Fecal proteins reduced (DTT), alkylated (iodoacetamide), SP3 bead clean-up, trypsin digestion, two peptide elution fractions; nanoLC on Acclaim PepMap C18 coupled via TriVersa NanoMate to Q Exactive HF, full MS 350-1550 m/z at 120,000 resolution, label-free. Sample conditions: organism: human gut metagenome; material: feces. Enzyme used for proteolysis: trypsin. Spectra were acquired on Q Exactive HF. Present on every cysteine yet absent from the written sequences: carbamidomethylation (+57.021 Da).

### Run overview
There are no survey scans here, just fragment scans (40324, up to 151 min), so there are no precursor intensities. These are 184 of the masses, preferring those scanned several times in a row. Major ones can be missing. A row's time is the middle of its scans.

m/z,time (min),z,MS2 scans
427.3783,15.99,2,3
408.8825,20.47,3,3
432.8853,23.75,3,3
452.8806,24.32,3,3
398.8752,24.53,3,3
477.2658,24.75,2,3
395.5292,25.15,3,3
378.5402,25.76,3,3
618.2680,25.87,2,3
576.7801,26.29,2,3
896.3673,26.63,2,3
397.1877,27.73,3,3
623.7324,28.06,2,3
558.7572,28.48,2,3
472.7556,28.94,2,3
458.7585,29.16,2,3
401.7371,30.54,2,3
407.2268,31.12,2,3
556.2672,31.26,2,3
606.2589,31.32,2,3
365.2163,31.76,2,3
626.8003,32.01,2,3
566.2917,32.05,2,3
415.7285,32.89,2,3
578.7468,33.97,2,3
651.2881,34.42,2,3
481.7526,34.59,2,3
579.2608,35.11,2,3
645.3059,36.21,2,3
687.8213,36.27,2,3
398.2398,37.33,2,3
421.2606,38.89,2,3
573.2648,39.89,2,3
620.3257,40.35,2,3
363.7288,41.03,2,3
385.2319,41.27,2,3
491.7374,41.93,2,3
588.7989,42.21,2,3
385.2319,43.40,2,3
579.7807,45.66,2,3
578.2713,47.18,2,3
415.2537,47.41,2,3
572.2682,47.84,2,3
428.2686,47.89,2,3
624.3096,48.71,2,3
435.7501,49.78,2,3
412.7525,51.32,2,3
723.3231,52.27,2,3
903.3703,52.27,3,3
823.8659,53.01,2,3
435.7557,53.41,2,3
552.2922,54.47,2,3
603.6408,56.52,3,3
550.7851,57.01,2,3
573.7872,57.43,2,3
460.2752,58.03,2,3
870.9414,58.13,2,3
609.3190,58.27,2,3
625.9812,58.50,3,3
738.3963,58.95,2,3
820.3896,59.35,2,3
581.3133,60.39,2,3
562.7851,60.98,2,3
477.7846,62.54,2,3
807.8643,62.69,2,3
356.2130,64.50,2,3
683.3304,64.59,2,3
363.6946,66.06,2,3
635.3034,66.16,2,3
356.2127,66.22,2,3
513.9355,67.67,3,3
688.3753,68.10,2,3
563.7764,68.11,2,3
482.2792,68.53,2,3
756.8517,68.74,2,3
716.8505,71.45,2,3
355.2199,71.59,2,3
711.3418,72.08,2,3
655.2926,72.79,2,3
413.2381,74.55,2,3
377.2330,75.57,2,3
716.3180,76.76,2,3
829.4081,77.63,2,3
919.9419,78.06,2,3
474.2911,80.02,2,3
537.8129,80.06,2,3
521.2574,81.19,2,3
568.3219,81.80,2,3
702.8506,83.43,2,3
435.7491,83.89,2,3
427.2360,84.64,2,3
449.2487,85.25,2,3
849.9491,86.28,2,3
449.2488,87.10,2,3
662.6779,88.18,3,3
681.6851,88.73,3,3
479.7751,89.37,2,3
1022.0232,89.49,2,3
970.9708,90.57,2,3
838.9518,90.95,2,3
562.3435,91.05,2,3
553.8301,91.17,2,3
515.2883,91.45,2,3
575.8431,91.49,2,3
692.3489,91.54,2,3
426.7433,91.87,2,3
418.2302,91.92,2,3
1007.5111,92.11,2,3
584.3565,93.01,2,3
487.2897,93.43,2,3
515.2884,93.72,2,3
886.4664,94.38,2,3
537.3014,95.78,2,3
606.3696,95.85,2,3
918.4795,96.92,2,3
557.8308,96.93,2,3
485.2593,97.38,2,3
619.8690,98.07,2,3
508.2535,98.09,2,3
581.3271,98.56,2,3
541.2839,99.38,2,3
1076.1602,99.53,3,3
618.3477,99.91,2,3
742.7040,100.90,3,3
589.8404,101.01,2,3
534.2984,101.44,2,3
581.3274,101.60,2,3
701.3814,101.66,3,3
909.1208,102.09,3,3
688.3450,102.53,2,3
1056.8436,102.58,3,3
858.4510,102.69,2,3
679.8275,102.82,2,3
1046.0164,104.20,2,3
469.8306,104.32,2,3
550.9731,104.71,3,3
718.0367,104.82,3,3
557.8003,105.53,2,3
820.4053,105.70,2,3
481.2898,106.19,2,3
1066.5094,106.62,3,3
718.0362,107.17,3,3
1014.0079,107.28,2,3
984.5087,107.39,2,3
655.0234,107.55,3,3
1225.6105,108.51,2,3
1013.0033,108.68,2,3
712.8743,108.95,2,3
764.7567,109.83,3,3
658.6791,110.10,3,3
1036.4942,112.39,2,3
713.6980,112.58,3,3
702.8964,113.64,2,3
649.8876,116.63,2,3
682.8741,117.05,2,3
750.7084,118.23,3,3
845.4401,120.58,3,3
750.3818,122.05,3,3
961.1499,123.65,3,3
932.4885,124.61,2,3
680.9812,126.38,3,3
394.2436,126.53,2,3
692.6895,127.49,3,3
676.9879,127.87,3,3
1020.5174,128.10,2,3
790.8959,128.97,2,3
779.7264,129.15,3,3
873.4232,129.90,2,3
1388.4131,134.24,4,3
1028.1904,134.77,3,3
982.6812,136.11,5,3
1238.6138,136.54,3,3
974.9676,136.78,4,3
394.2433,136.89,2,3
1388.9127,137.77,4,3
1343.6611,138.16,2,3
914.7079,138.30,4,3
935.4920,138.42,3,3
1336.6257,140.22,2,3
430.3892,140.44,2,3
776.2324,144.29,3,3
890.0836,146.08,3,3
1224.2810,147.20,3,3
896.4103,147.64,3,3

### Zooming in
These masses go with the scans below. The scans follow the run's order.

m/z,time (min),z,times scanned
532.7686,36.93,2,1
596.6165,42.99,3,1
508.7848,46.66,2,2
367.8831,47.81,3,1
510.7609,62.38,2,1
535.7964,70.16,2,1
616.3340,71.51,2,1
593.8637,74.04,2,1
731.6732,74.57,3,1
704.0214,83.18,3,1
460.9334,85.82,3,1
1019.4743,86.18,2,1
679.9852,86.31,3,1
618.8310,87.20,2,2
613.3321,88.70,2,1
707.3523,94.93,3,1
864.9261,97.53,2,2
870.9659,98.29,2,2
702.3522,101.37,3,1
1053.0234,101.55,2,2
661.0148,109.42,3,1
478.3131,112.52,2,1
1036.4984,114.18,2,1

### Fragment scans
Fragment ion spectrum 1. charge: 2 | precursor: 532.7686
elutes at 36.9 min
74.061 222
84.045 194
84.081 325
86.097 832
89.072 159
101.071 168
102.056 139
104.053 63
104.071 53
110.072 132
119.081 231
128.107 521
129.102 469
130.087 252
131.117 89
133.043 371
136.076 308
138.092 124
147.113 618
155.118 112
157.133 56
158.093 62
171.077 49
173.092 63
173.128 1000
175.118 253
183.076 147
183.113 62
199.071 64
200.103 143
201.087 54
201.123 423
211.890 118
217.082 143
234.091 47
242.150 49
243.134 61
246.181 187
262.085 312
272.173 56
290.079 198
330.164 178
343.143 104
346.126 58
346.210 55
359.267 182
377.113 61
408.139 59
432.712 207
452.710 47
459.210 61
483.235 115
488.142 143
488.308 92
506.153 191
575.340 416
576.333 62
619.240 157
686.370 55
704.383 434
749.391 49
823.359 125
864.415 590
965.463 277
Assignment: VTCESELVK
Probability: 99%
Peak annotations:
74.061 222 Imm-T
84.045 194 Imm-E-H2O
84.081 325 Imm-K-NH3
86.097 832 Imm-L/I
89.072 159 ?
101.071 168 ?
102.056 139 Imm-E
104.053 63 ?
104.071 53 ?
110.072 132 ?
119.081 231 ?
128.107 521 ?
129.102 469 y1-H2O
130.087 252 y1-NH3
131.117 89 ?
133.043 371 Imm-C(cam)
136.076 308 ?
138.092 124 ?
147.113 618 y1
155.118 112 ?
157.133 56 ?
158.093 62 ?
171.077 49 ?
173.092 63 ?
173.128 1000 a2
175.118 253 ?
183.076 147 ?
183.113 62 b2-H2O
199.071 64 int. ES-H2O
200.103 143 ?
201.087 54 ?
201.123 423 b2
211.890 118 ?
217.082 143 int. ES
234.091 47 int. TC-CO
242.150 49 ?
243.134 61 int. EL
246.181 187 y2
262.085 312 int. TC
272.173 56 ?
290.079 198 int. CE
330.164 178 int. SEL
343.143 104 b3-H2O
346.126 58 int. ESE
346.210 55 ?
359.267 182 y3
377.113 61 int. CES
408.139 59 ?
432.712 207 y7 2+
452.710 47 ?
459.210 61 int. ESEL
483.235 115 y8 2+
488.142 143 ?
488.308 92 y4
506.153 191 int. CESE
575.340 416 y5
576.333 62 ?
619.240 157 ?
686.370 55 y6-H2O
704.383 434 y6
749.391 49 ?
823.359 125 ?
864.415 590 y7
965.463 277 y8

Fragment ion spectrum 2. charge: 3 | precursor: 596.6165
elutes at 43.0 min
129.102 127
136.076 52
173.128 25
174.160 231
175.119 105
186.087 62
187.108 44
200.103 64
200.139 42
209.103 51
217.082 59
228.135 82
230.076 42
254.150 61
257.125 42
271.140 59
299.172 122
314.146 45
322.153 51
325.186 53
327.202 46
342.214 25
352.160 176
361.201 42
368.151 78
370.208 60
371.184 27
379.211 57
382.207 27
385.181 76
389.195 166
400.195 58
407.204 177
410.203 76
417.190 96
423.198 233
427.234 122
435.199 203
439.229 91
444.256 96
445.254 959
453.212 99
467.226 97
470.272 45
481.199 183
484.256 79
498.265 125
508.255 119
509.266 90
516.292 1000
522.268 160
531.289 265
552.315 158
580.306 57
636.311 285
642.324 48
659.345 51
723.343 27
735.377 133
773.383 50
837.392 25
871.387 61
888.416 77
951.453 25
Assignment: DVHAVNVTDNQSSVM[Oxidation]R
Probability: 99%
Peak annotations:
129.102 127 ?
136.076 52 ?
173.128 25 ?
174.160 231 ?
175.119 105 y1
186.087 62 ?
187.108 44 a2
200.103 64 ?
200.139 42 ?
209.103 51 ?
217.082 59 ?
228.135 82 ?
230.076 42 ?
254.150 61 ?
257.125 42 ?
271.140 59 ?
299.172 122 ?
314.146 45 ?
322.153 51 y2
325.186 53 ?
327.202 46 ?
342.214 25 ?
352.160 176 b3
361.201 42 ?
368.151 78 ?
370.208 60 ?
371.184 27 ?
379.211 57 ?
382.207 27 ?
385.181 76 ?
389.195 166 ?
400.195 58 ?
407.204 177 ?
410.203 76 b8-NH3 2+
417.190 96 ?
423.198 233 b4
427.234 122 ?
435.199 203 ?
439.229 91 ?
444.256 96 y4-CH4SO
445.254 959 ?
453.212 99 ?
467.226 97 b9-H2O 2+
470.272 45 ?
481.199 183 ?
484.256 79 ?
498.265 125 ?
508.255 119 y4
509.266 90 ?
516.292 1000 ?
522.268 160 b5
531.289 265 y5-CH4SO
552.315 158 ?
580.306 57 ?
636.311 285 b6
642.324 48 ?
659.345 51 y6-CH4SO
723.343 27 y6
735.377 133 b7
773.383 50 y7-CH4SO
837.392 25 y7
871.387 61 ?
888.416 77 y8-CH4SO
951.453 25 b9

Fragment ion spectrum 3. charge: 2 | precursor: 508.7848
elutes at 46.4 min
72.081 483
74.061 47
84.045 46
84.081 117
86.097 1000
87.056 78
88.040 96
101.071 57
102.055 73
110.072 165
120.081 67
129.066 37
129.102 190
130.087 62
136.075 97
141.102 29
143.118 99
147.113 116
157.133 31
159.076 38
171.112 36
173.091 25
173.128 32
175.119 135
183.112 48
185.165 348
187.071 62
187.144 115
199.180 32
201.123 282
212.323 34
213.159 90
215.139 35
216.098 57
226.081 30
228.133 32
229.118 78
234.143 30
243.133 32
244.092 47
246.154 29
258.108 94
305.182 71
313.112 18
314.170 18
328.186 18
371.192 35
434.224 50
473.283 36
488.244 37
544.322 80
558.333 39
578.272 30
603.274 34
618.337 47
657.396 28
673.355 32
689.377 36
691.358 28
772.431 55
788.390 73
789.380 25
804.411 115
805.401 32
Assignment: VLDAAIEASK
Probability: 99%
Peak annotations:
72.081 483 Imm-V
74.061 47 ?
84.045 46 Imm-E-H2O
84.081 117 Imm-K-NH3
86.097 1000 Imm-L/I
87.056 78 ?
88.040 96 Imm-D
101.071 57 ?
102.055 73 Imm-E
110.072 165 ?
120.081 67 ?
129.066 37 ?
129.102 190 y1-H2O
130.087 62 y1-NH3
136.075 97 ?
141.102 29 ?
143.118 99 ?
147.113 116 y1
157.133 31 ?
159.076 38 int. AS
171.112 36 ?
173.091 25 ?
173.128 32 ?
175.119 135 ?
183.112 48 ?
185.165 348 a2
187.071 62 int. DA
187.144 115 ?
199.180 32 ?
201.123 282 int. LD-CO
212.323 34 ?
213.159 90 b2
215.139 35 int. IE-CO
216.098 57 ?
226.081 30 ?
228.133 32 ?
229.118 78 int. LD
234.143 30 y2
243.133 32 int. IE
244.092 47 ?
246.154 29 ?
258.108 94 int. DAA
305.182 71 y3
313.112 18 ?
314.170 18 int. AIE
328.186 18 b3
371.192 35 int. LDAA
434.224 50 y4
473.283 36 ?
488.244 37 ?
544.322 80 ?
558.333 39 ?
578.272 30 ?
603.274 34 ?
618.337 47 y6
657.396 28 ?
673.355 32 ?
689.377 36 y7
691.358 28 ?
772.431 55 ?
788.390 73 ?
789.380 25 ?
804.411 115 y8
805.401 32 y8 M+1

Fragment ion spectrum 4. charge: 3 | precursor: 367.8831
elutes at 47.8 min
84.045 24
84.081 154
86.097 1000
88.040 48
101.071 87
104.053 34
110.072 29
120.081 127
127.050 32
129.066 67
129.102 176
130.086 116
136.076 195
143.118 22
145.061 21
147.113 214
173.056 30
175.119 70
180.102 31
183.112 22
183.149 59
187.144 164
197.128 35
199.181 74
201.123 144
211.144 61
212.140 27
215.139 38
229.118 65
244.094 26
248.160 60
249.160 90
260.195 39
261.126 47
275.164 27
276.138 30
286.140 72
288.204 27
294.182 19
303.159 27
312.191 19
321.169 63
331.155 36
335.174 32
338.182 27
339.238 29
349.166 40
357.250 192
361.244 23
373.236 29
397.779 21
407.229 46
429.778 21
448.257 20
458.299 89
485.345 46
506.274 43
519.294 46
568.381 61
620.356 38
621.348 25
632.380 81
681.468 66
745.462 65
Assignment: AGDLLM[Oxidation]KPLK
Probability: 99%
Peak annotations:
84.045 24 ?
84.081 154 Imm-K-NH3
86.097 1000 Imm-L/I
88.040 48 Imm-D
101.071 87 a2
104.053 34 Imm-M
110.072 29 ?
120.081 127 ?
127.050 32 ?
129.066 67 b2
129.102 176 y1-H2O
130.086 116 y1-NH3
136.076 195 ?
143.118 22 ?
145.061 21 int. GD-CO
147.113 214 y1
173.056 30 int. GD
175.119 70 ?
180.102 31 ?
183.112 22 ?
183.149 59 int. PL-CO
187.144 164 ?
197.128 35 ?
199.181 74 ?
201.123 144 int. DL-CO
211.144 61 int. PL
212.140 27 ?
215.139 38 ?
229.118 65 int. DL
244.094 26 b3
248.160 60 ?
249.160 90 ?
260.195 39 y2
261.126 47 int. LM[Oxidation]
275.164 27 ?
276.138 30 int. M[Oxidation]K
286.140 72 int. GDL
288.204 27 ?
294.182 19 ?
303.159 27 ?
312.191 19 ?
321.169 63 ?
331.155 36 ?
335.174 32 ?
338.182 27 ?
339.238 29 y3-H2O
349.166 40 ?
357.250 192 y3
361.244 23 ?
373.236 29 y6 2+
397.779 21 y7-CH4SO 2+
407.229 46 ?
429.778 21 y7 2+
448.257 20 ?
458.299 89 ?
485.345 46 y4
506.274 43 ?
519.294 46 ?
568.381 61 y5-CH4SO
620.356 38 ?
621.348 25 ?
632.380 81 y5
681.468 66 y6-CH4SO
745.462 65 y6

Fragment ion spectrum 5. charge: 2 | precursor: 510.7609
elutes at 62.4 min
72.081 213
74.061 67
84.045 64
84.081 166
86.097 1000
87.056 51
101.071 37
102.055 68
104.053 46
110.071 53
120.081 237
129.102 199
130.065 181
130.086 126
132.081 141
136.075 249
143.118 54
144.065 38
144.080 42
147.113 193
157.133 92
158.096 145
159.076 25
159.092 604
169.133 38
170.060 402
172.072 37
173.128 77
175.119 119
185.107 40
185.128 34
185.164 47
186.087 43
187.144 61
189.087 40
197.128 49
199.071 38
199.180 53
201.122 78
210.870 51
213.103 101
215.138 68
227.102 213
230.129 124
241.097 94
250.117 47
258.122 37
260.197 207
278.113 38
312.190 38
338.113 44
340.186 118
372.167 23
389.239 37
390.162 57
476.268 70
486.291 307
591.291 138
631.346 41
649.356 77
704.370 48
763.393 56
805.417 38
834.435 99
Assignment: WANYPEIK
Probability: 99%
Peak annotations:
72.081 213 ?
74.061 67 ?
84.045 64 Imm-E-H2O
84.081 166 Imm-K-NH3
86.097 1000 Imm-L/I
87.056 51 Imm-N
101.071 37 ?
102.055 68 Imm-E
104.053 46 ?
110.071 53 ?
120.081 237 ?
129.102 199 y1-H2O
130.065 181 ?
130.086 126 y1-NH3
132.081 141 ?
136.075 249 Imm-Y
143.118 54 ?
144.065 38 ?
144.080 42 ?
147.113 193 y1
157.133 92 ?
158.096 145 ?
159.076 25 ?
159.092 604 Imm-W
169.133 38 ?
170.060 402 ?
172.072 37 ?
173.128 77 ?
175.119 119 ?
185.107 40 ?
185.128 34 ?
185.164 47 ?
186.087 43 int. AN
187.144 61 ?
189.087 40 ?
197.128 49 ?
199.071 38 ?
199.180 53 ?
201.122 78 ?
210.870 51 ?
213.103 101 ?
215.138 68 ?
227.102 213 int. PE
230.129 124 a2
241.097 94 ?
250.117 47 int. NY-CO
258.122 37 b2
260.197 207 y2
278.113 38 int. NY
312.190 38 ?
338.113 44 ?
340.186 118 int. PEI
372.167 23 b3
389.239 37 y3
390.162 57 int. YPE
476.268 70 ?
486.291 307 y4
591.291 138 ?
631.346 41 y5-H2O
649.356 77 y5
704.370 48 ?
763.393 56 y6
805.417 38 ?
834.435 99 y7

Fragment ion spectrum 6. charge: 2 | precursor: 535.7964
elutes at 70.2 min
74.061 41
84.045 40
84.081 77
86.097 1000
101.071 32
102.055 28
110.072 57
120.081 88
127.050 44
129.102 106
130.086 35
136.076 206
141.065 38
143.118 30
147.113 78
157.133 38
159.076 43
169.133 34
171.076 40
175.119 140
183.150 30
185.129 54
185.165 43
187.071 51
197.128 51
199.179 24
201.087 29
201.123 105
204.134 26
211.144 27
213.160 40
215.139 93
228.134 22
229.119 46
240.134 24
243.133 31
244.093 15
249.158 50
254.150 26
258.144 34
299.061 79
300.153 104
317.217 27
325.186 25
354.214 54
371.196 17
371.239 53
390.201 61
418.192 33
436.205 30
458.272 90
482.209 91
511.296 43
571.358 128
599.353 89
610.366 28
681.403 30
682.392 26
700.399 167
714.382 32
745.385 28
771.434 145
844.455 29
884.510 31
Assignment: ADLAELSPVR
Probability: 99%
Peak annotations:
74.061 41 ?
84.045 40 Imm-E-H2O
84.081 77 ?
86.097 1000 Imm-L/I
101.071 32 ?
102.055 28 Imm-E
110.072 57 ?
120.081 88 ?
127.050 44 ?
129.102 106 ?
130.086 35 ?
136.076 206 ?
141.065 38 ?
143.118 30 ?
147.113 78 ?
157.133 38 int. LA-CO
159.076 43 a2
169.133 34 int. PV-CO
171.076 40 ?
175.119 140 y1
183.150 30 ?
185.129 54 int. LA
185.165 43 ?
187.071 51 b2
197.128 51 int. PV
199.179 24 ?
201.087 29 int. AE
201.123 105 int. LS
204.134 26 ?
211.144 27 ?
213.160 40 ?
215.139 93 int. EL-CO
228.134 22 ?
229.119 46 int. DL
240.134 24 ?
243.133 31 int. EL
244.093 15 ?
249.158 50 ?
254.150 26 ?
258.144 34 ?
299.061 79 ?
300.153 104 b3
317.217 27 ?
325.186 25 ?
354.214 54 y3-NH3
371.196 17 b4
371.239 53 y3
390.201 61 ?
418.192 33 ?
436.205 30 ?
458.272 90 y4
482.209 91 ?
511.296 43 ?
571.358 128 y5
599.353 89 ?
610.366 28 ?
681.403 30 ?
682.392 26 y6-H2O
700.399 167 y6
714.382 32 ?
745.385 28 ?
771.434 145 y7
844.455 29 ?
884.510 31 y8

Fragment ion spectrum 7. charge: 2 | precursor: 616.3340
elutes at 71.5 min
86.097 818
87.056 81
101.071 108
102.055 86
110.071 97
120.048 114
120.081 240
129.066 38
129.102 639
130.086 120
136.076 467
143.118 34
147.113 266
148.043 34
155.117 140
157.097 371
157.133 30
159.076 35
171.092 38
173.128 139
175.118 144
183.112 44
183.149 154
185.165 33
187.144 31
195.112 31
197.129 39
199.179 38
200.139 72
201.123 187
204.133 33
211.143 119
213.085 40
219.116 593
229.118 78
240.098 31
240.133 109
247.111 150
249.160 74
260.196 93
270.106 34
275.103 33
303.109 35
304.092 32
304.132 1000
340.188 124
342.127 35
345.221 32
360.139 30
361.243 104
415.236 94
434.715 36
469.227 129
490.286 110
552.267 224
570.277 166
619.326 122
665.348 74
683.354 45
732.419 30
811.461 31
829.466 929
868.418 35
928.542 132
Assignment: GVM[Oxidation]VPIEETIK
Probability: 99%
Peak annotations:
86.097 818 Imm-L/I
87.056 81 ?
101.071 108 ?
102.055 86 Imm-E
110.071 97 ?
120.048 114 ?
120.081 240 ?
129.066 38 ?
129.102 639 a2
130.086 120 y1-NH3
136.076 467 ?
143.118 34 ?
147.113 266 y1
148.043 34 ?
155.117 140 ?
157.097 371 b2
157.133 30 ?
159.076 35 ?
171.092 38 ?
173.128 139 ?
175.118 144 ?
183.112 44 ?
183.149 154 int. PI-CO
185.165 33 ?
187.144 31 ?
195.112 31 ?
197.129 39 int. VP
199.179 38 ?
200.139 72 ?
201.123 187 ?
204.133 33 ?
211.143 119 int. PI
213.085 40 ?
219.116 593 int. VM[Oxidation]-CO
229.118 78 ?
240.098 31 ?
240.133 109 b3-CH4SO
247.111 150 int. VM[Oxidation]
249.160 74 ?
260.196 93 y2
270.106 34 ?
275.103 33 ?
303.109 35 ?
304.092 32 ?
304.132 1000 b3
340.188 124 int. PIE
342.127 35 int. EET-H2O
345.221 32 ?
360.139 30 int. EET
361.243 104 y3
415.236 94 y7 2+
434.715 36 ?
469.227 129 int. PIEE
490.286 110 y4
552.267 224 ?
570.277 166 int. PIEET
619.326 122 y5
665.348 74 ?
683.354 45 int. PIEETI
732.419 30 y6
811.461 31 y7-H2O
829.466 929 y7
868.418 35 ?
928.542 132 y8

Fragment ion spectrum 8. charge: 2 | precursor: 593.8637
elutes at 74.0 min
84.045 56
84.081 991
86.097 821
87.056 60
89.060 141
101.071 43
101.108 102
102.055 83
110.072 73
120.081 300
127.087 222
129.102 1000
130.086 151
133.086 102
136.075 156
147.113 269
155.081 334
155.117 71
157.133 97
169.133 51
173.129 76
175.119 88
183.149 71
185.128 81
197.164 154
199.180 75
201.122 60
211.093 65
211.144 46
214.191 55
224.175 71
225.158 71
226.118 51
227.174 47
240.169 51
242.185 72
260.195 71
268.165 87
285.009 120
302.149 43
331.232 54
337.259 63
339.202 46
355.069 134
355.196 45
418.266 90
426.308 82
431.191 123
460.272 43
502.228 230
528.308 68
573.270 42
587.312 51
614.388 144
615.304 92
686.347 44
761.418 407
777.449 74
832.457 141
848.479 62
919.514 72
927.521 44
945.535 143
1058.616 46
Assignment: KLLAPGFEAIK
Probability: 99%
Peak annotations:
84.045 56 Imm-E-H2O
84.081 991 Imm-K-NH3
86.097 821 Imm-L/I
87.056 60 ?
89.060 141 ?
101.071 43 ?
101.108 102 a1
102.055 83 Imm-E
110.072 73 ?
120.081 300 Imm-F
127.087 222 ?
129.102 1000 y1-H2O
130.086 151 y1-NH3
133.086 102 ?
136.075 156 ?
147.113 269 y1
155.081 334 ?
155.117 71 ?
157.133 97 ?
169.133 51 ?
173.129 76 ?
175.119 88 ?
183.149 71 ?
185.128 81 ?
197.164 154 ?
199.180 75 ?
201.122 60 ?
211.093 65 ?
211.144 46 ?
214.191 55 a2
224.175 71 b2-H2O
225.158 71 b2-NH3
226.118 51 int. APG
227.174 47 ?
240.169 51 ?
242.185 72 b2
260.195 71 y2
268.165 87 ?
285.009 120 ?
302.149 43 int. PGF
331.232 54 y3
337.259 63 b3-H2O
339.202 46 int. LAPG
355.069 134 ?
355.196 45 ?
418.266 90 ?
426.308 82 b4
431.191 123 int. PGFE
460.272 43 y4
502.228 230 int. PGFEA
528.308 68 ?
573.270 42 ?
587.312 51 ?
614.388 144 ?
615.304 92 int. PGFEAI
686.347 44 ?
761.418 407 y7
777.449 74 ?
832.457 141 y8
848.479 62 ?
919.514 72 ?
927.521 44 b9
945.535 143 y9
1058.616 46 y10

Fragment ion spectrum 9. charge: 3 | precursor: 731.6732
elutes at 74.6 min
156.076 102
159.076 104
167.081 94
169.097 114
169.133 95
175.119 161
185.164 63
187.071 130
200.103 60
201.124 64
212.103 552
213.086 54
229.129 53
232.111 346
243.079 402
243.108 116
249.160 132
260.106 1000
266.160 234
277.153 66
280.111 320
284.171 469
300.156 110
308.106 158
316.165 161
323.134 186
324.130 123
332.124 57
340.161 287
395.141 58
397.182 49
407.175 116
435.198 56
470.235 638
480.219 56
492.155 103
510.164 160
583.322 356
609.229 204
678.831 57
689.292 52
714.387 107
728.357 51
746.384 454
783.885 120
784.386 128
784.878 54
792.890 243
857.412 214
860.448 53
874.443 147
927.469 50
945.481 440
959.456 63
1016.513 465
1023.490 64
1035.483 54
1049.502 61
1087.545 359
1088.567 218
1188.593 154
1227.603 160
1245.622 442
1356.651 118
Assignment: VCFSDPNQGTAAAQYIGEHK
Probability: 99%
Peak annotations:
156.076 102 ?
159.076 104 int. GT
167.081 94 ?
169.097 114 ?
169.133 95 ?
175.119 161 ?
185.164 63 ?
187.071 130 int. GE
200.103 60 int. AQ
201.124 64 ?
212.103 552 int. PN
213.086 54 int. DP
229.129 53 ?
232.111 346 a2
243.079 402 ?
243.108 116 int. NQ
249.160 132 int. YI-CO
260.106 1000 b2
266.160 234 y2-H2O
277.153 66 int. YI
280.111 320 int. CF-CO
284.171 469 y2
300.156 110 int. IGE
308.106 158 int. CF
316.165 161 ?
323.134 186 ?
324.130 123 int. GEH
332.124 57 ?
340.161 287 int. PNQ
395.141 58 int. CFS
397.182 49 int. PNQG
407.175 116 b3
435.198 56 ?
470.235 638 y4
480.219 56 ?
492.155 103 ?
510.164 160 int. CFSD
583.322 356 y5
609.229 204 b5
678.831 57 y13-NH3 2+
689.292 52 ?
714.387 107 ?
728.357 51 ?
746.384 454 y6
783.885 120 y15-H2O 2+
784.386 128 y15-NH3 2+
784.878 54 y15-NH3 2+ M+1
792.890 243 y15 2+
857.412 214 y7-NH3
860.448 53 ?
874.443 147 y7
927.469 50 y8-H2O
945.481 440 y8
959.456 63 ?
1016.513 465 y9
1023.490 64 ?
1035.483 54 ?
1049.502 61 ?
1087.545 359 y10
1088.567 218 y10 M+1
1188.593 154 y11
1227.603 160 y12-H2O
1245.622 442 y12
1356.651 118 y13-NH3

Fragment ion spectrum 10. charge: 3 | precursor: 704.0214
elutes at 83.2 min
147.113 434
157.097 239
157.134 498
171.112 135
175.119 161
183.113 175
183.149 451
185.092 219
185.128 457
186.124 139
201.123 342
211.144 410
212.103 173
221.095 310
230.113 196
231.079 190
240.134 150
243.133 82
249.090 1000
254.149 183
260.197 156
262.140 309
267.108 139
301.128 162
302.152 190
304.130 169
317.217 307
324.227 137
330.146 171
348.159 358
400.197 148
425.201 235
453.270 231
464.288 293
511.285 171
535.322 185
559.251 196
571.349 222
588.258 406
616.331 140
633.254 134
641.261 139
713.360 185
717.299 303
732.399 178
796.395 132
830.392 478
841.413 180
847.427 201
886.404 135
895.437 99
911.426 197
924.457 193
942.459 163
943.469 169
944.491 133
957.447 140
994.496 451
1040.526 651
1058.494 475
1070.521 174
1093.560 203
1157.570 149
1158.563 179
Assignment: LAVYHEQTQPLIEYYDK
Probability: 99%
Peak annotations:
147.113 434 y1
157.097 239 ?
157.134 498 a2
171.112 135 ?
175.119 161 ?
183.113 175 ?
183.149 451 ?
185.092 219 ?
185.128 457 b2
186.124 139 ?
201.123 342 ?
211.144 410 ?
212.103 173 ?
221.095 310 ?
230.113 196 ?
231.079 190 ?
240.134 150 ?
243.133 82 ?
249.090 1000 ?
254.149 183 ?
260.197 156 ?
262.140 309 y2
267.108 139 ?
301.128 162 ?
302.152 190 ?
304.130 169 ?
317.217 307 ?
324.227 137 int. PLI
330.146 171 ?
348.159 358 ?
400.197 148 int. VYH
425.201 235 y3
453.270 231 int. PLIE
464.288 293 ?
511.285 171 ?
535.322 185 ?
559.251 196 ?
571.349 222 ?
588.258 406 y4
616.331 140 int. PLIEY
633.254 134 ?
641.261 139 ?
713.360 185 b6
717.299 303 y5
732.399 178 ?
796.395 132 ?
830.392 478 y6
841.413 180 b7
847.427 201 ?
886.404 135 ?
895.437 99 ?
911.426 197 ?
924.457 193 b8-H2O
942.459 163 b8
943.469 169 y7
944.491 133 ?
957.447 140 ?
994.496 451 ?
1040.526 651 y8
1058.494 475 ?
1070.521 174 b9
1093.560 203 ?
1157.570 149 ?
1158.563 179 ?

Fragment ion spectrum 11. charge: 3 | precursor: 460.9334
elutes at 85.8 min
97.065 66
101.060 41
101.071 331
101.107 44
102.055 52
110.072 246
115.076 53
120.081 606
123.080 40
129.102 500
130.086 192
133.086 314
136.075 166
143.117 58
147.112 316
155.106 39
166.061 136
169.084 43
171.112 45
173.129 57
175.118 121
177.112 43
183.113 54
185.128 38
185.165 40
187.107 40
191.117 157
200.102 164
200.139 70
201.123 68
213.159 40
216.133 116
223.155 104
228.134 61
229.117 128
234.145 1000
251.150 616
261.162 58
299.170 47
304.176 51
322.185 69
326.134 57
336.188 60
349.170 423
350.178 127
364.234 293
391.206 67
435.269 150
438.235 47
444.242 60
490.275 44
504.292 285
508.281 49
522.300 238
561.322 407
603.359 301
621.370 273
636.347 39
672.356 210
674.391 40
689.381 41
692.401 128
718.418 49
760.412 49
Assignment: IHLASVAQVLDSK
Probability: 99%
Peak annotations:
97.065 66 ?
101.060 41 ?
101.071 331 Imm-Q
101.107 44 Imm-K
102.055 52 ?
110.072 246 Imm-H
115.076 53 ?
120.081 606 ?
123.080 40 ?
129.102 500 y1-H2O
130.086 192 y1-NH3
133.086 314 ?
136.075 166 ?
143.117 58 int. VA-CO
147.112 316 y1
155.106 39 ?
166.061 136 ?
169.084 43 ?
171.112 45 int. VA
173.129 57 ?
175.118 121 ?
177.112 43 ?
183.113 54 ?
185.128 38 int. LA
185.165 40 int. VL-CO
187.107 40 int. SV
191.117 157 ?
200.102 164 int. AQ
200.139 70 int. QV-CO
201.123 68 int. LD-CO
213.159 40 int. VL
216.133 116 y2-H2O
223.155 104 a2
228.134 61 int. QV
229.117 128 int. LD
234.145 1000 y2
251.150 616 b2
261.162 58 ?
299.170 47 int. VAQ
304.176 51 ?
322.185 69 int. HLA
326.134 57 ?
336.188 60 y6-H2O 2+
349.170 423 y3
350.178 127 y3 M+1
364.234 293 b3
391.206 67 ?
435.269 150 b4
438.235 47 ?
444.242 60 y4-H2O
490.275 44 ?
504.292 285 b5-H2O
508.281 49 ?
522.300 238 b5
561.322 407 y5
603.359 301 b6-H2O
621.370 273 b6
636.347 39 ?
672.356 210 y6-NH3
674.391 40 b7-H2O
689.381 41 y6
692.401 128 b7
718.418 49 ?
760.412 49 y7

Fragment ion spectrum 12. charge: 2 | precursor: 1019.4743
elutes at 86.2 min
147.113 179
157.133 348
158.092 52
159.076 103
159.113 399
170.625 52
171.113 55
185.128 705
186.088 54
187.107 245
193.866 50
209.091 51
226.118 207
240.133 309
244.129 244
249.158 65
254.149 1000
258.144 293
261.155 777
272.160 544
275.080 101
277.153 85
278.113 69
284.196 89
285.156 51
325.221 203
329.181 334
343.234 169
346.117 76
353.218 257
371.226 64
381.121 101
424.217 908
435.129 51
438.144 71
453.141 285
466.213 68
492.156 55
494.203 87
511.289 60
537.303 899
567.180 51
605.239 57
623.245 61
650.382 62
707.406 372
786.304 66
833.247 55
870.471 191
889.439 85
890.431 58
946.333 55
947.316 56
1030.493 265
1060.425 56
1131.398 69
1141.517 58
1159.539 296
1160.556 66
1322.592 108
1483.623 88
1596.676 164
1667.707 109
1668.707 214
Assignment: IASVANCYECYGIIYNK
Probability: 99%
Peak annotations:
147.113 179 y1
157.133 348 a2
158.092 52 int. AN-CO
159.076 103 int. AS
159.113 399 int. SV-CO
170.625 52 ?
171.113 55 int. VA
185.128 705 b2
186.088 54 int. AN
187.107 245 int. SV
193.866 50 ?
209.091 51 ?
226.118 207 ?
240.133 309 int. ASV-H2O
244.129 244 y2-NH3
249.158 65 int. IY-CO
254.149 1000 b3-H2O
258.144 293 int. ASV
261.155 777 y2
272.160 544 b3
275.080 101 int. NC
277.153 85 int. IY
278.113 69 int. YN
284.196 89 int. GII
285.156 51 int. VAN
325.221 203 ?
329.181 334 int. ASVA
343.234 169 a4
346.117 76 int. ANC
353.218 257 b4-H2O
371.226 64 b4
381.121 101 int. CYG
424.217 908 y3
435.129 51 int. CYE-H2O
438.144 71 int. NCY
453.141 285 int. CYE
466.213 68 ?
492.156 55 ?
494.203 87 int. CYGI
511.289 60 ?
537.303 899 y4
567.180 51 int. NCYE
605.239 57 ?
623.245 61 ?
650.382 62 y5
707.406 372 y6
786.304 66 ?
833.247 55 ?
870.471 191 y7
889.439 85 ?
890.431 58 ?
946.333 55 ?
947.316 56 ?
1030.493 265 y8
1060.425 56 ?
1131.398 69 ?
1141.517 58 y9-H2O
1159.539 296 y9
1160.556 66 y9 M+1
1322.592 108 y10
1483.623 88 b13-H2O
1596.676 164 y12
1667.707 109 y13
1668.707 214 y13 M+1

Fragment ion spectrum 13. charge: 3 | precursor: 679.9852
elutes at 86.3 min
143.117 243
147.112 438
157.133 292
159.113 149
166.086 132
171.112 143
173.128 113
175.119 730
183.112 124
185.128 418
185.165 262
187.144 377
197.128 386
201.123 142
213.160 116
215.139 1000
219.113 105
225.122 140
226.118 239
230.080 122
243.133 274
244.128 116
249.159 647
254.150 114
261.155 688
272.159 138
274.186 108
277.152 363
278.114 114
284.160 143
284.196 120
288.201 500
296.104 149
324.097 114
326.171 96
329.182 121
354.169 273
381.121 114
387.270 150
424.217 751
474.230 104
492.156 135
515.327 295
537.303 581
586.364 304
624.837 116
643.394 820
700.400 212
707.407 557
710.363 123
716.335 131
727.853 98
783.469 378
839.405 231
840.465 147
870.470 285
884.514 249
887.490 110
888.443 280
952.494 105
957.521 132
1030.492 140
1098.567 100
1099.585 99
The same neutral mass as scan 12, in a different charge state and at about the same time. The peaks in common include that scan's b3, y1, y2, y3, y4, y6, y7 and y8.
Assignment: IASVANCYECYGIIYNK
Probability: 99%
Peak annotations:
143.117 243 ?
147.112 438 y1
157.133 292 a2
159.113 149 ?
166.086 132 ?
171.112 143 ?
173.128 113 ?
175.119 730 ?
183.112 124 ?
185.128 418 b2
185.165 262 ?
187.144 377 ?
197.128 386 ?
201.123 142 ?
213.160 116 ?
215.139 1000 ?
219.113 105 ?
225.122 140 ?
226.118 239 ?
230.080 122 ?
243.133 274 ?
244.128 116 y2-NH3
249.159 647 ?
254.150 114 b3-H2O
261.155 688 y2
272.159 138 b3
274.186 108 ?
277.152 363 ?
278.114 114 ?
284.160 143 ?
284.196 120 int. GII
288.201 500 ?
296.104 149 ?
324.097 114 ?
326.171 96 ?
329.182 121 int. ASVA
354.169 273 ?
381.121 114 int. CYG
387.270 150 ?
424.217 751 y3
474.230 104 ?
492.156 135 ?
515.327 295 ?
537.303 581 y4
586.364 304 ?
624.837 116 ?
643.394 820 ?
700.400 212 ?
707.407 557 y6
710.363 123 ?
716.335 131 b7
727.853 98 ?
783.469 378 ?
839.405 231 ?
840.465 147 ?
870.470 285 y7
884.514 249 ?
887.490 110 ?
888.443 280 ?
952.494 105 ?
957.521 132 ?
1030.492 140 y8
1098.567 100 ?
1099.585 99 ?

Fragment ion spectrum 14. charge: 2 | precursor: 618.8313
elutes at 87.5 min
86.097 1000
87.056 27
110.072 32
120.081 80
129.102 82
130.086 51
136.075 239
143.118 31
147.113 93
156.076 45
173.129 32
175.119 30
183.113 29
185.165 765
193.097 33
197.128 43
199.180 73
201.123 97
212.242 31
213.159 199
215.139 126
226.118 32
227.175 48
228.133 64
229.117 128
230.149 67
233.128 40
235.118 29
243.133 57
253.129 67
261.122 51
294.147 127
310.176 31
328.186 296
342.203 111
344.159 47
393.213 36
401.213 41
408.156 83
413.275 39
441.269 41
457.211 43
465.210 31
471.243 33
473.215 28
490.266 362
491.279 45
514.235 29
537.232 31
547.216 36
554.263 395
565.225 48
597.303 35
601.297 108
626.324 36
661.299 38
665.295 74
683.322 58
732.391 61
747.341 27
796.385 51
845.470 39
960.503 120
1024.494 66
Assignment: VIDLLEPYM[Oxidation]K
Probability: 99%
Peak annotations:
86.097 1000 Imm-L/I
87.056 27 ?
110.072 32 ?
120.081 80 ?
129.102 82 y1-H2O
130.086 51 y1-NH3
136.075 239 Imm-Y
143.118 31 ?
147.113 93 y1
156.076 45 ?
173.129 32 ?
175.119 30 ?
183.113 29 ?
185.165 765 a2
193.097 33 ?
197.128 43 ?
199.180 73 int. LL-CO
201.123 97 int. ID-CO
212.242 31 ?
213.159 199 b2
215.139 126 int. LE-CO
226.118 32 ?
227.175 48 int. LL
228.133 64 ?
229.117 128 int. ID
230.149 67 y2-CH4SO
233.128 40 int. PY-CO
235.118 29 ?
243.133 57 int. LE
253.129 67 ?
261.122 51 int. PY
294.147 127 y2
310.176 31 b3-H2O
328.186 296 b3
342.203 111 int. IDL
344.159 47 ?
393.213 36 y3-CH4SO
401.213 41 ?
408.156 83 int. PYM[Oxidation]
413.275 39 a4
441.269 41 b4
457.211 43 y3
465.210 31 ?
471.243 33 int. DLLE
473.215 28 ?
490.266 362 y4-CH4SO
491.279 45 ?
514.235 29 ?
537.232 31 y4-NH3
547.216 36 ?
554.263 395 y4
565.225 48 ?
597.303 35 ?
601.297 108 ?
626.324 36 ?
661.299 38 ?
665.295 74 y5-H2O
683.322 58 ?
732.391 61 y6-CH4SO
747.341 27 ?
796.385 51 y6
845.470 39 y7-CH4SO
960.503 120 y8-CH4SO
1024.494 66 y8

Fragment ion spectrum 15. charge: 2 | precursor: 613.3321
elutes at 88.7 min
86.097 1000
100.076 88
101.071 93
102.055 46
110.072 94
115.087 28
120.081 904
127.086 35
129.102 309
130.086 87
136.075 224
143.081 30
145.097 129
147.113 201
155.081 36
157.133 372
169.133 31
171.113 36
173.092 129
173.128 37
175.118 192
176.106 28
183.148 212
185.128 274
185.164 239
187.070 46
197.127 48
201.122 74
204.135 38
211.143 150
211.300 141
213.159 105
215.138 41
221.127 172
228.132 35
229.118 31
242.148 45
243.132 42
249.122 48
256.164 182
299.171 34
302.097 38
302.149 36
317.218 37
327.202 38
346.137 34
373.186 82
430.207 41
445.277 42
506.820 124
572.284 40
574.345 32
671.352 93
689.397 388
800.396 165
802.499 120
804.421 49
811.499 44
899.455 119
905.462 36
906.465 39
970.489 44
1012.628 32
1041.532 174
Assignment: AIAAVEVFSYR
Probability: 99%
Peak annotations:
86.097 1000 Imm-L/I
100.076 88 ?
101.071 93 ?
102.055 46 Imm-E
110.072 94 ?
115.087 28 int. AA-CO
120.081 904 Imm-F
127.086 35 ?
129.102 309 ?
130.086 87 ?
136.075 224 Imm-Y
143.081 30 int. AA
145.097 129 ?
147.113 201 ?
155.081 36 ?
157.133 372 a2
169.133 31 ?
171.113 36 int. AV
173.092 129 ?
173.128 37 ?
175.118 192 y1
176.106 28 ?
183.148 212 ?
185.128 274 b2
185.164 239 ?
187.070 46 ?
197.127 48 ?
201.122 74 int. VE-CO
204.135 38 ?
211.143 150 ?
211.300 141 ?
213.159 105 ?
215.138 41 ?
221.127 172 ?
228.132 35 ?
229.118 31 int. VE
242.148 45 int. AAV
243.132 42 ?
249.122 48 ?
256.164 182 b3
299.171 34 ?
302.097 38 ?
302.149 36 ?
317.218 37 ?
327.202 38 b4
346.137 34 ?
373.186 82 ?
430.207 41 ?
445.277 42 ?
506.820 124 ?
572.284 40 y4
574.345 32 ?
671.352 93 y5
689.397 388 ?
800.396 165 y6
802.499 120 ?
804.421 49 ?
811.499 44 ?
899.455 119 y7
905.462 36 ?
906.465 39 ?
970.489 44 y8
1012.628 32 ?
1041.532 174 y9

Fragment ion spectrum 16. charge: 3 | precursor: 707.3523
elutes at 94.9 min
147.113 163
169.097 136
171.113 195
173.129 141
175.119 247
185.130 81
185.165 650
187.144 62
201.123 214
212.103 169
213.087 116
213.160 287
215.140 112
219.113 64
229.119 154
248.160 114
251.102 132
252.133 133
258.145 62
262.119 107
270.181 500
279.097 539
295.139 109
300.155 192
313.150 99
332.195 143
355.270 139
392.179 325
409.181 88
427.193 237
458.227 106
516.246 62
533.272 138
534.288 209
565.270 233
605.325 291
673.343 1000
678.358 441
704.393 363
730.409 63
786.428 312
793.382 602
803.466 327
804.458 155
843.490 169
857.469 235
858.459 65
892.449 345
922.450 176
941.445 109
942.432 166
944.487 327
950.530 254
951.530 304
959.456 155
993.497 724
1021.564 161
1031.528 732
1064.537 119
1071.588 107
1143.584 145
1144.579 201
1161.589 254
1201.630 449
Assignment: IGTFNPNTNPATVDLNFER
Probability: 99%
Peak annotations:
147.113 163 ?
169.097 136 ?
171.113 195 b2
173.129 141 ?
175.119 247 y1
185.130 81 ?
185.165 650 ?
187.144 62 ?
201.123 214 ?
212.103 169 ?
213.087 116 ?
213.160 287 ?
215.140 112 ?
219.113 64 ?
229.119 154 ?
248.160 114 ?
251.102 132 ?
252.133 133 ?
258.145 62 ?
262.119 107 ?
270.181 500 ?
279.097 539 ?
295.139 109 int. PNT-H2O
300.155 192 ?
313.150 99 int. PNT
332.195 143 ?
355.270 139 ?
392.179 325 ?
409.181 88 ?
427.193 237 int. NPNT
458.227 106 ?
516.246 62 b5-NH3
533.272 138 b5
534.288 209 ?
565.270 233 y4
605.325 291 ?
673.343 1000 ?
678.358 441 y5
704.393 363 ?
730.409 63 ?
786.428 312 ?
793.382 602 y6
803.466 327 ?
804.458 155 ?
843.490 169 ?
857.469 235 ?
858.459 65 ?
892.449 345 y7
922.450 176 ?
941.445 109 b9-H2O
942.432 166 b9-NH3
944.487 327 ?
950.530 254 ?
951.530 304 ?
959.456 155 b9
993.497 724 y8
1021.564 161 ?
1031.528 732 ?
1064.537 119 y9
1071.588 107 ?
1143.584 145 y10-H2O
1144.579 201 y10-H2O M+1
1161.589 254 y10
1201.630 449 ?

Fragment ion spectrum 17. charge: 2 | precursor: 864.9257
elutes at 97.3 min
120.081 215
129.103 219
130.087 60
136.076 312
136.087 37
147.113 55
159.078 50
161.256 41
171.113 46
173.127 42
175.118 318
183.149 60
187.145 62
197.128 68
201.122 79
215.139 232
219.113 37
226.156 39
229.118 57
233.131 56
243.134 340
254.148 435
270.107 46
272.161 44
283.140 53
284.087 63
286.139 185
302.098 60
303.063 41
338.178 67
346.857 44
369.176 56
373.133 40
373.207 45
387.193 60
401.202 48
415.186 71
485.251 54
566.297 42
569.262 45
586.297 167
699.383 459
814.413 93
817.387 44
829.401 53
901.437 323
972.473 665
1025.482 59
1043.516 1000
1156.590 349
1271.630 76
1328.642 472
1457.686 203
Assignment: GTLEGDIAASDITFYR
Probability: 99%
Peak annotations:
120.081 215 Imm-F
129.103 219 ?
130.087 60 ?
136.076 312 Imm-Y
136.087 37 ?
147.113 55 ?
159.078 50 b2
161.256 41 ?
171.113 46 ?
173.127 42 ?
175.118 318 y1
183.149 60 ?
187.145 62 int. TL-CO
197.128 68 int. TL-H2O
201.122 79 int. DI-CO
215.139 232 int. TL
219.113 37 ?
226.156 39 ?
229.118 57 int. DI
233.131 56 ?
243.134 340 int. LE
254.148 435 b3-H2O
270.107 46 ?
272.161 44 b3
283.140 53 ?
284.087 63 int. EGD-H2O
286.139 185 int. GDI
302.098 60 int. EGD
303.063 41 ?
338.178 67 y2
346.857 44 ?
369.176 56 ?
373.133 40 ?
373.207 45 a4
387.193 60 int. ASDI
401.202 48 b4
415.186 71 int. LEGD
485.251 54 y3
566.297 42 ?
569.262 45 y4-NH3
586.297 167 y4
699.383 459 y5
814.413 93 y6
817.387 44 ?
829.401 53 ?
901.437 323 y7
972.473 665 y8
1025.482 59 ?
1043.516 1000 y9
1156.590 349 y10
1271.630 76 y11
1328.642 472 y12
1457.686 203 y13

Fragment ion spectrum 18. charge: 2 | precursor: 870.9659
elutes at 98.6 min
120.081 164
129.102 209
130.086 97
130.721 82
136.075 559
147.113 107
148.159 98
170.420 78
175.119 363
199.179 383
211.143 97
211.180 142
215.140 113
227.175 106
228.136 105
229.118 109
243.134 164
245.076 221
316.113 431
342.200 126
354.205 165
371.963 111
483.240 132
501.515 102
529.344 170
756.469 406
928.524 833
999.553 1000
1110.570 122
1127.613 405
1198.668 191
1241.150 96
Assignment: no confident match

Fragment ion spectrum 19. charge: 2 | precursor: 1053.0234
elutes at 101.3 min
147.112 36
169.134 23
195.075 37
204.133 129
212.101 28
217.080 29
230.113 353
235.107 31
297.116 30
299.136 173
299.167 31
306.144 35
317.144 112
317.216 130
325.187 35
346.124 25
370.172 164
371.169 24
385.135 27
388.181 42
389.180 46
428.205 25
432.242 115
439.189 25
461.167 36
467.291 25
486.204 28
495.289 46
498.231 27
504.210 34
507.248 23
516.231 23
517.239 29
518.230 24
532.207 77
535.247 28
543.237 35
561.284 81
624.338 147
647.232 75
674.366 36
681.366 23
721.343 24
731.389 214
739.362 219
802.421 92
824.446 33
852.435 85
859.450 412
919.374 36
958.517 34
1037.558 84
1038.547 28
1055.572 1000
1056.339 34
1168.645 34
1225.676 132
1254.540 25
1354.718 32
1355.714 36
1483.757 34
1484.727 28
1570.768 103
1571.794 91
Assignment: TQSAFSEEGLPVGAGLEDLGK
Probability: 99%
Peak annotations:
147.112 36 y1
169.134 23 ?
195.075 37 ?
204.133 129 y2
212.101 28 b2-H2O
217.080 29 int. SE
230.113 353 b2
235.107 31 int. FS
297.116 30 ?
299.136 173 b3-H2O
299.167 31 int. GAGL
306.144 35 int. SAF
317.144 112 b3
317.216 130 y3
325.187 35 int. PVGA
346.124 25 int. SEE
370.172 164 b4-H2O
371.169 24 b4-H2O M+1
385.135 27 ?
388.181 42 b4
389.180 46 ?
428.205 25 ?
432.242 115 y4
439.189 25 ?
461.167 36 ?
467.291 25 ?
486.204 28 ?
495.289 46 int. PVGAGL
498.231 27 ?
504.210 34 ?
507.248 23 a5
516.231 23 ?
517.239 29 b5-H2O
518.230 24 b5-NH3
532.207 77 ?
535.247 28 b5
543.237 35 ?
561.284 81 y5
624.338 147 ?
647.232 75 ?
674.366 36 y6
681.366 23 ?
721.343 24 ?
731.389 214 y7
739.362 219 ?
802.421 92 y8
824.446 33 ?
852.435 85 ?
859.450 412 y9
919.374 36 b9-H2O
958.517 34 y10
1037.558 84 y11-H2O
1038.547 28 y11-NH3
1055.572 1000 y11
1056.339 34 ?
1168.645 34 y12
1225.676 132 y13
1254.540 25 ?
1354.718 32 y14
1355.714 36 y14 M+1
1483.757 34 y15
1484.727 28 ?
1570.768 103 y16
1571.794 91 y16 M+1

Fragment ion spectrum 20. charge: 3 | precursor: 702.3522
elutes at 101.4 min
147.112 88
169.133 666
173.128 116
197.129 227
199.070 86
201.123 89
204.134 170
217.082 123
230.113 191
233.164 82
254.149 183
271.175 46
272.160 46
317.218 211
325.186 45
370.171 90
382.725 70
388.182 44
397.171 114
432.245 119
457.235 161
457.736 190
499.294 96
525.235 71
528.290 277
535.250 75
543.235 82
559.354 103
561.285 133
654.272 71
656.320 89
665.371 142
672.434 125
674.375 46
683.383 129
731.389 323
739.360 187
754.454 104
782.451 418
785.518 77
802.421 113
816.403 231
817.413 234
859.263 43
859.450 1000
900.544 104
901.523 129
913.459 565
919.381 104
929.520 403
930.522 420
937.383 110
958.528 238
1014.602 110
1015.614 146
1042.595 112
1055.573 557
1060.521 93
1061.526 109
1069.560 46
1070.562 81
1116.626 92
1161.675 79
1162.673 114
Same neutral mass as scan 19, at another charge and at about the same time. The peaks in common include scan 19's y4, y5, y6, y7, y8, y9, y10 and y11.
Assignment: TQSAFSEEGLPVGAGLEDLGK
Probability: 99%
Peak annotations:
147.112 88 y1
169.133 666 ?
173.128 116 ?
197.129 227 ?
199.070 86 ?
201.123 89 ?
204.134 170 y2
217.082 123 ?
230.113 191 b2
233.164 82 ?
254.149 183 int. PVG
271.175 46 ?
272.160 46 ?
317.218 211 y3
325.186 45 int. PVGA
370.171 90 b4-H2O
382.725 70 ?
388.182 44 b4
397.171 114 ?
432.245 119 y4
457.235 161 ?
457.736 190 ?
499.294 96 ?
525.235 71 ?
528.290 277 y11 2+
535.250 75 b5
543.235 82 ?
559.354 103 ?
561.285 133 y5
654.272 71 ?
656.320 89 ?
665.371 142 ?
672.434 125 ?
674.375 46 y6
683.383 129 ?
731.389 323 y7
739.360 187 ?
754.454 104 ?
782.451 418 ?
785.518 77 ?
802.421 113 y8
816.403 231 ?
817.413 234 ?
859.263 43 ?
859.450 1000 y9
900.544 104 ?
901.523 129 ?
913.459 565 ?
919.381 104 b9-H2O
929.520 403 ?
930.522 420 ?
937.383 110 b9
958.528 238 y10
1014.602 110 ?
1015.614 146 ?
1042.595 112 ?
1055.573 557 y11
1060.521 93 ?
1061.526 109 ?
1069.560 46 ?
1070.562 81 ?
1116.626 92 ?
1161.675 79 ?
1162.673 114 ?
Further peaks fit a co-eluting peptide: RTVAAPSVFIFPPSDEQLK (3+, m/z 701.38): b5 499.294, b7 683.383, b8 782.451, y7 816.403, y8 913.459, b9 929.520, b10 1042.595, y9 1060.521

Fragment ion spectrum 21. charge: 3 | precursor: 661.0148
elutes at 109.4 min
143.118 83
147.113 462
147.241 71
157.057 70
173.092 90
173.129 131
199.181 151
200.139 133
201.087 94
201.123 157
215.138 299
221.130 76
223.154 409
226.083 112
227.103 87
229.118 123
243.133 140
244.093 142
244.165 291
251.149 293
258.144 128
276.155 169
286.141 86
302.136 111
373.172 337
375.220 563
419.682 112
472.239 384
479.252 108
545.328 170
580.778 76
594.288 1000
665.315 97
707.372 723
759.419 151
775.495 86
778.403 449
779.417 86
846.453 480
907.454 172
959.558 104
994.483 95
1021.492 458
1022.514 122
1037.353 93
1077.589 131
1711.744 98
Assignment: HILDDIAENLSDVAVVEK selected as M+1
Probability: 99%
Peak annotations:
143.118 83 ?
147.113 462 y1
147.241 71 ?
157.057 70 ?
173.092 90 int. AE-CO
173.129 131 int. LS-CO
199.181 151 ?
200.139 133 ?
201.087 94 int. AE
201.123 157 int. LS
215.138 299 ?
221.130 76 ?
223.154 409 a2
226.083 112 int. EN-H2O
227.103 87 ?
229.118 123 int. LD
243.133 140 ?
244.093 142 int. EN
244.165 291 ?
251.149 293 b2
258.144 128 y2-H2O
276.155 169 y2
286.141 86 int. DVA
302.136 111 int. SDV
373.172 337 int. SDVA
375.220 563 y3
419.682 112 ?
472.239 384 ?
479.252 108 b4
545.328 170 y5
580.778 76 ?
594.288 1000 b5
665.315 97 ?
707.372 723 b6
759.419 151 y7
775.495 86 ?
778.403 449 b7
779.417 86 b7 M+1
846.453 480 y8
907.454 172 b8
959.558 104 ?
994.483 95 ?
1021.492 458 b9
1022.514 122 ?
1037.353 93 ?
1077.589 131 ?
1711.744 98 ?

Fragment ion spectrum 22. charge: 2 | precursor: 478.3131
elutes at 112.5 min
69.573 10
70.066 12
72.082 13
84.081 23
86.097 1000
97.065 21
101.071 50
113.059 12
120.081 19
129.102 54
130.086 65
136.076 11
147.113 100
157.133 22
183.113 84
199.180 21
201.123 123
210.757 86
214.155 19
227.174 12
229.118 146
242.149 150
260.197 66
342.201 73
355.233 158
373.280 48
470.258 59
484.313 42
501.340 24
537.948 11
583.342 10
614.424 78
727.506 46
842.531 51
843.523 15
Assignment: EVLIQLLK
Probability: 95%
Peak annotations:
69.573 10 ?
70.066 12 ?
72.082 13 Imm-V
84.081 23 Imm-K-NH3
86.097 1000 Imm-L/I
97.065 21 ?
101.071 50 Imm-Q
113.059 12 ?
120.081 19 ?
129.102 54 y1-H2O
130.086 65 y1-NH3
136.076 11 ?
147.113 100 y1
157.133 22 ?
183.113 84 ?
199.180 21 int. LI-CO
201.123 123 a2
210.757 86 ?
214.155 19 int. IQ-CO
227.174 12 int. LI
229.118 146 b2
242.149 150 int. IQ
260.197 66 y2
342.201 73 b3
355.233 158 int. LIQ
373.280 48 y3
470.258 59 ?
484.313 42 y4-NH3
501.340 24 y4
537.948 11 ?
583.342 10 b5
614.424 78 y5
727.506 46 y6
842.531 51 ?
843.523 15 ?

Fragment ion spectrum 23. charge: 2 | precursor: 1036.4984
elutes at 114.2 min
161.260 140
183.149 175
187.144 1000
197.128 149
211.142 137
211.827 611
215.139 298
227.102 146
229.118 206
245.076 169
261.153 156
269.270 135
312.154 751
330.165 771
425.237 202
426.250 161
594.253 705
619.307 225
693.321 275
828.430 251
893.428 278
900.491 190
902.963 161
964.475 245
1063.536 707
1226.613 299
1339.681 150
Assignment: TIDADESLYVASIVSDMNK selected as M+1
Probability: 99%
Peak annotations:
161.260 140 ?
183.149 175 ?
187.144 1000 a2
197.128 149 b2-H2O
211.142 137 ?
211.827 611 ?
215.139 298 b2
227.102 146 ?
229.118 206 int. ID
245.076 169 int. DE
261.153 156 y2
269.270 135 ?
312.154 751 b3-H2O
330.165 771 b3
425.237 202 ?
426.250 161 ?
594.253 705 y5
619.307 225 ?
693.321 275 y6
828.430 251 ?
893.428 278 y8
900.491 190 ?
902.963 161 ?
964.475 245 y9
1063.536 707 y10
1226.613 299 y11
1339.681 150 y12

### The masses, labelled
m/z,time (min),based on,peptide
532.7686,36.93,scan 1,VTCESELVK
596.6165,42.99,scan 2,DVHAVNVTDNQSSVM[Oxidation]R
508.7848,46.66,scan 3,VLDAAIEASK
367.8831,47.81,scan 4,AGDLLM[Oxidation]KPLK
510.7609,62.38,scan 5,WANYPEIK
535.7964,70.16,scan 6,ADLAELSPVR
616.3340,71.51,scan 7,GVM[Oxidation]VPIEETIK
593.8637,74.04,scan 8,KLLAPGFEAIK
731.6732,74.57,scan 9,VCFSDPNQGTAAAQYIGEHK
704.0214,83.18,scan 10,LAVYHEQTQPLIEYYDK
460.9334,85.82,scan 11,IHLASVAQVLDSK
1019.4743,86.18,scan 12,IASVANCYECYGIIYNK
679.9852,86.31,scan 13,IASVANCYECYGIIYNK
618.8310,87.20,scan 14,VIDLLEPYM[Oxidation]K
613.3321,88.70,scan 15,AIAAVEVFSYR
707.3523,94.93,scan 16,IGTFNPNTNPATVDLNFER
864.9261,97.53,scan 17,GTLEGDIAASDITFYR
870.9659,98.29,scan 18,no label
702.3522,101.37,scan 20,TQSAFSEEGLPVGAGLEDLGK
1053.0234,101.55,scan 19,TQSAFSEEGLPVGAGLEDLGK
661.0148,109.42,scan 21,HILDDIAENLSDVAVVEK selected as M+1
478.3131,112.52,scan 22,EVLIQLLK
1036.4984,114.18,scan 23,TIDADESLYVASIVSDMNK selected as M+1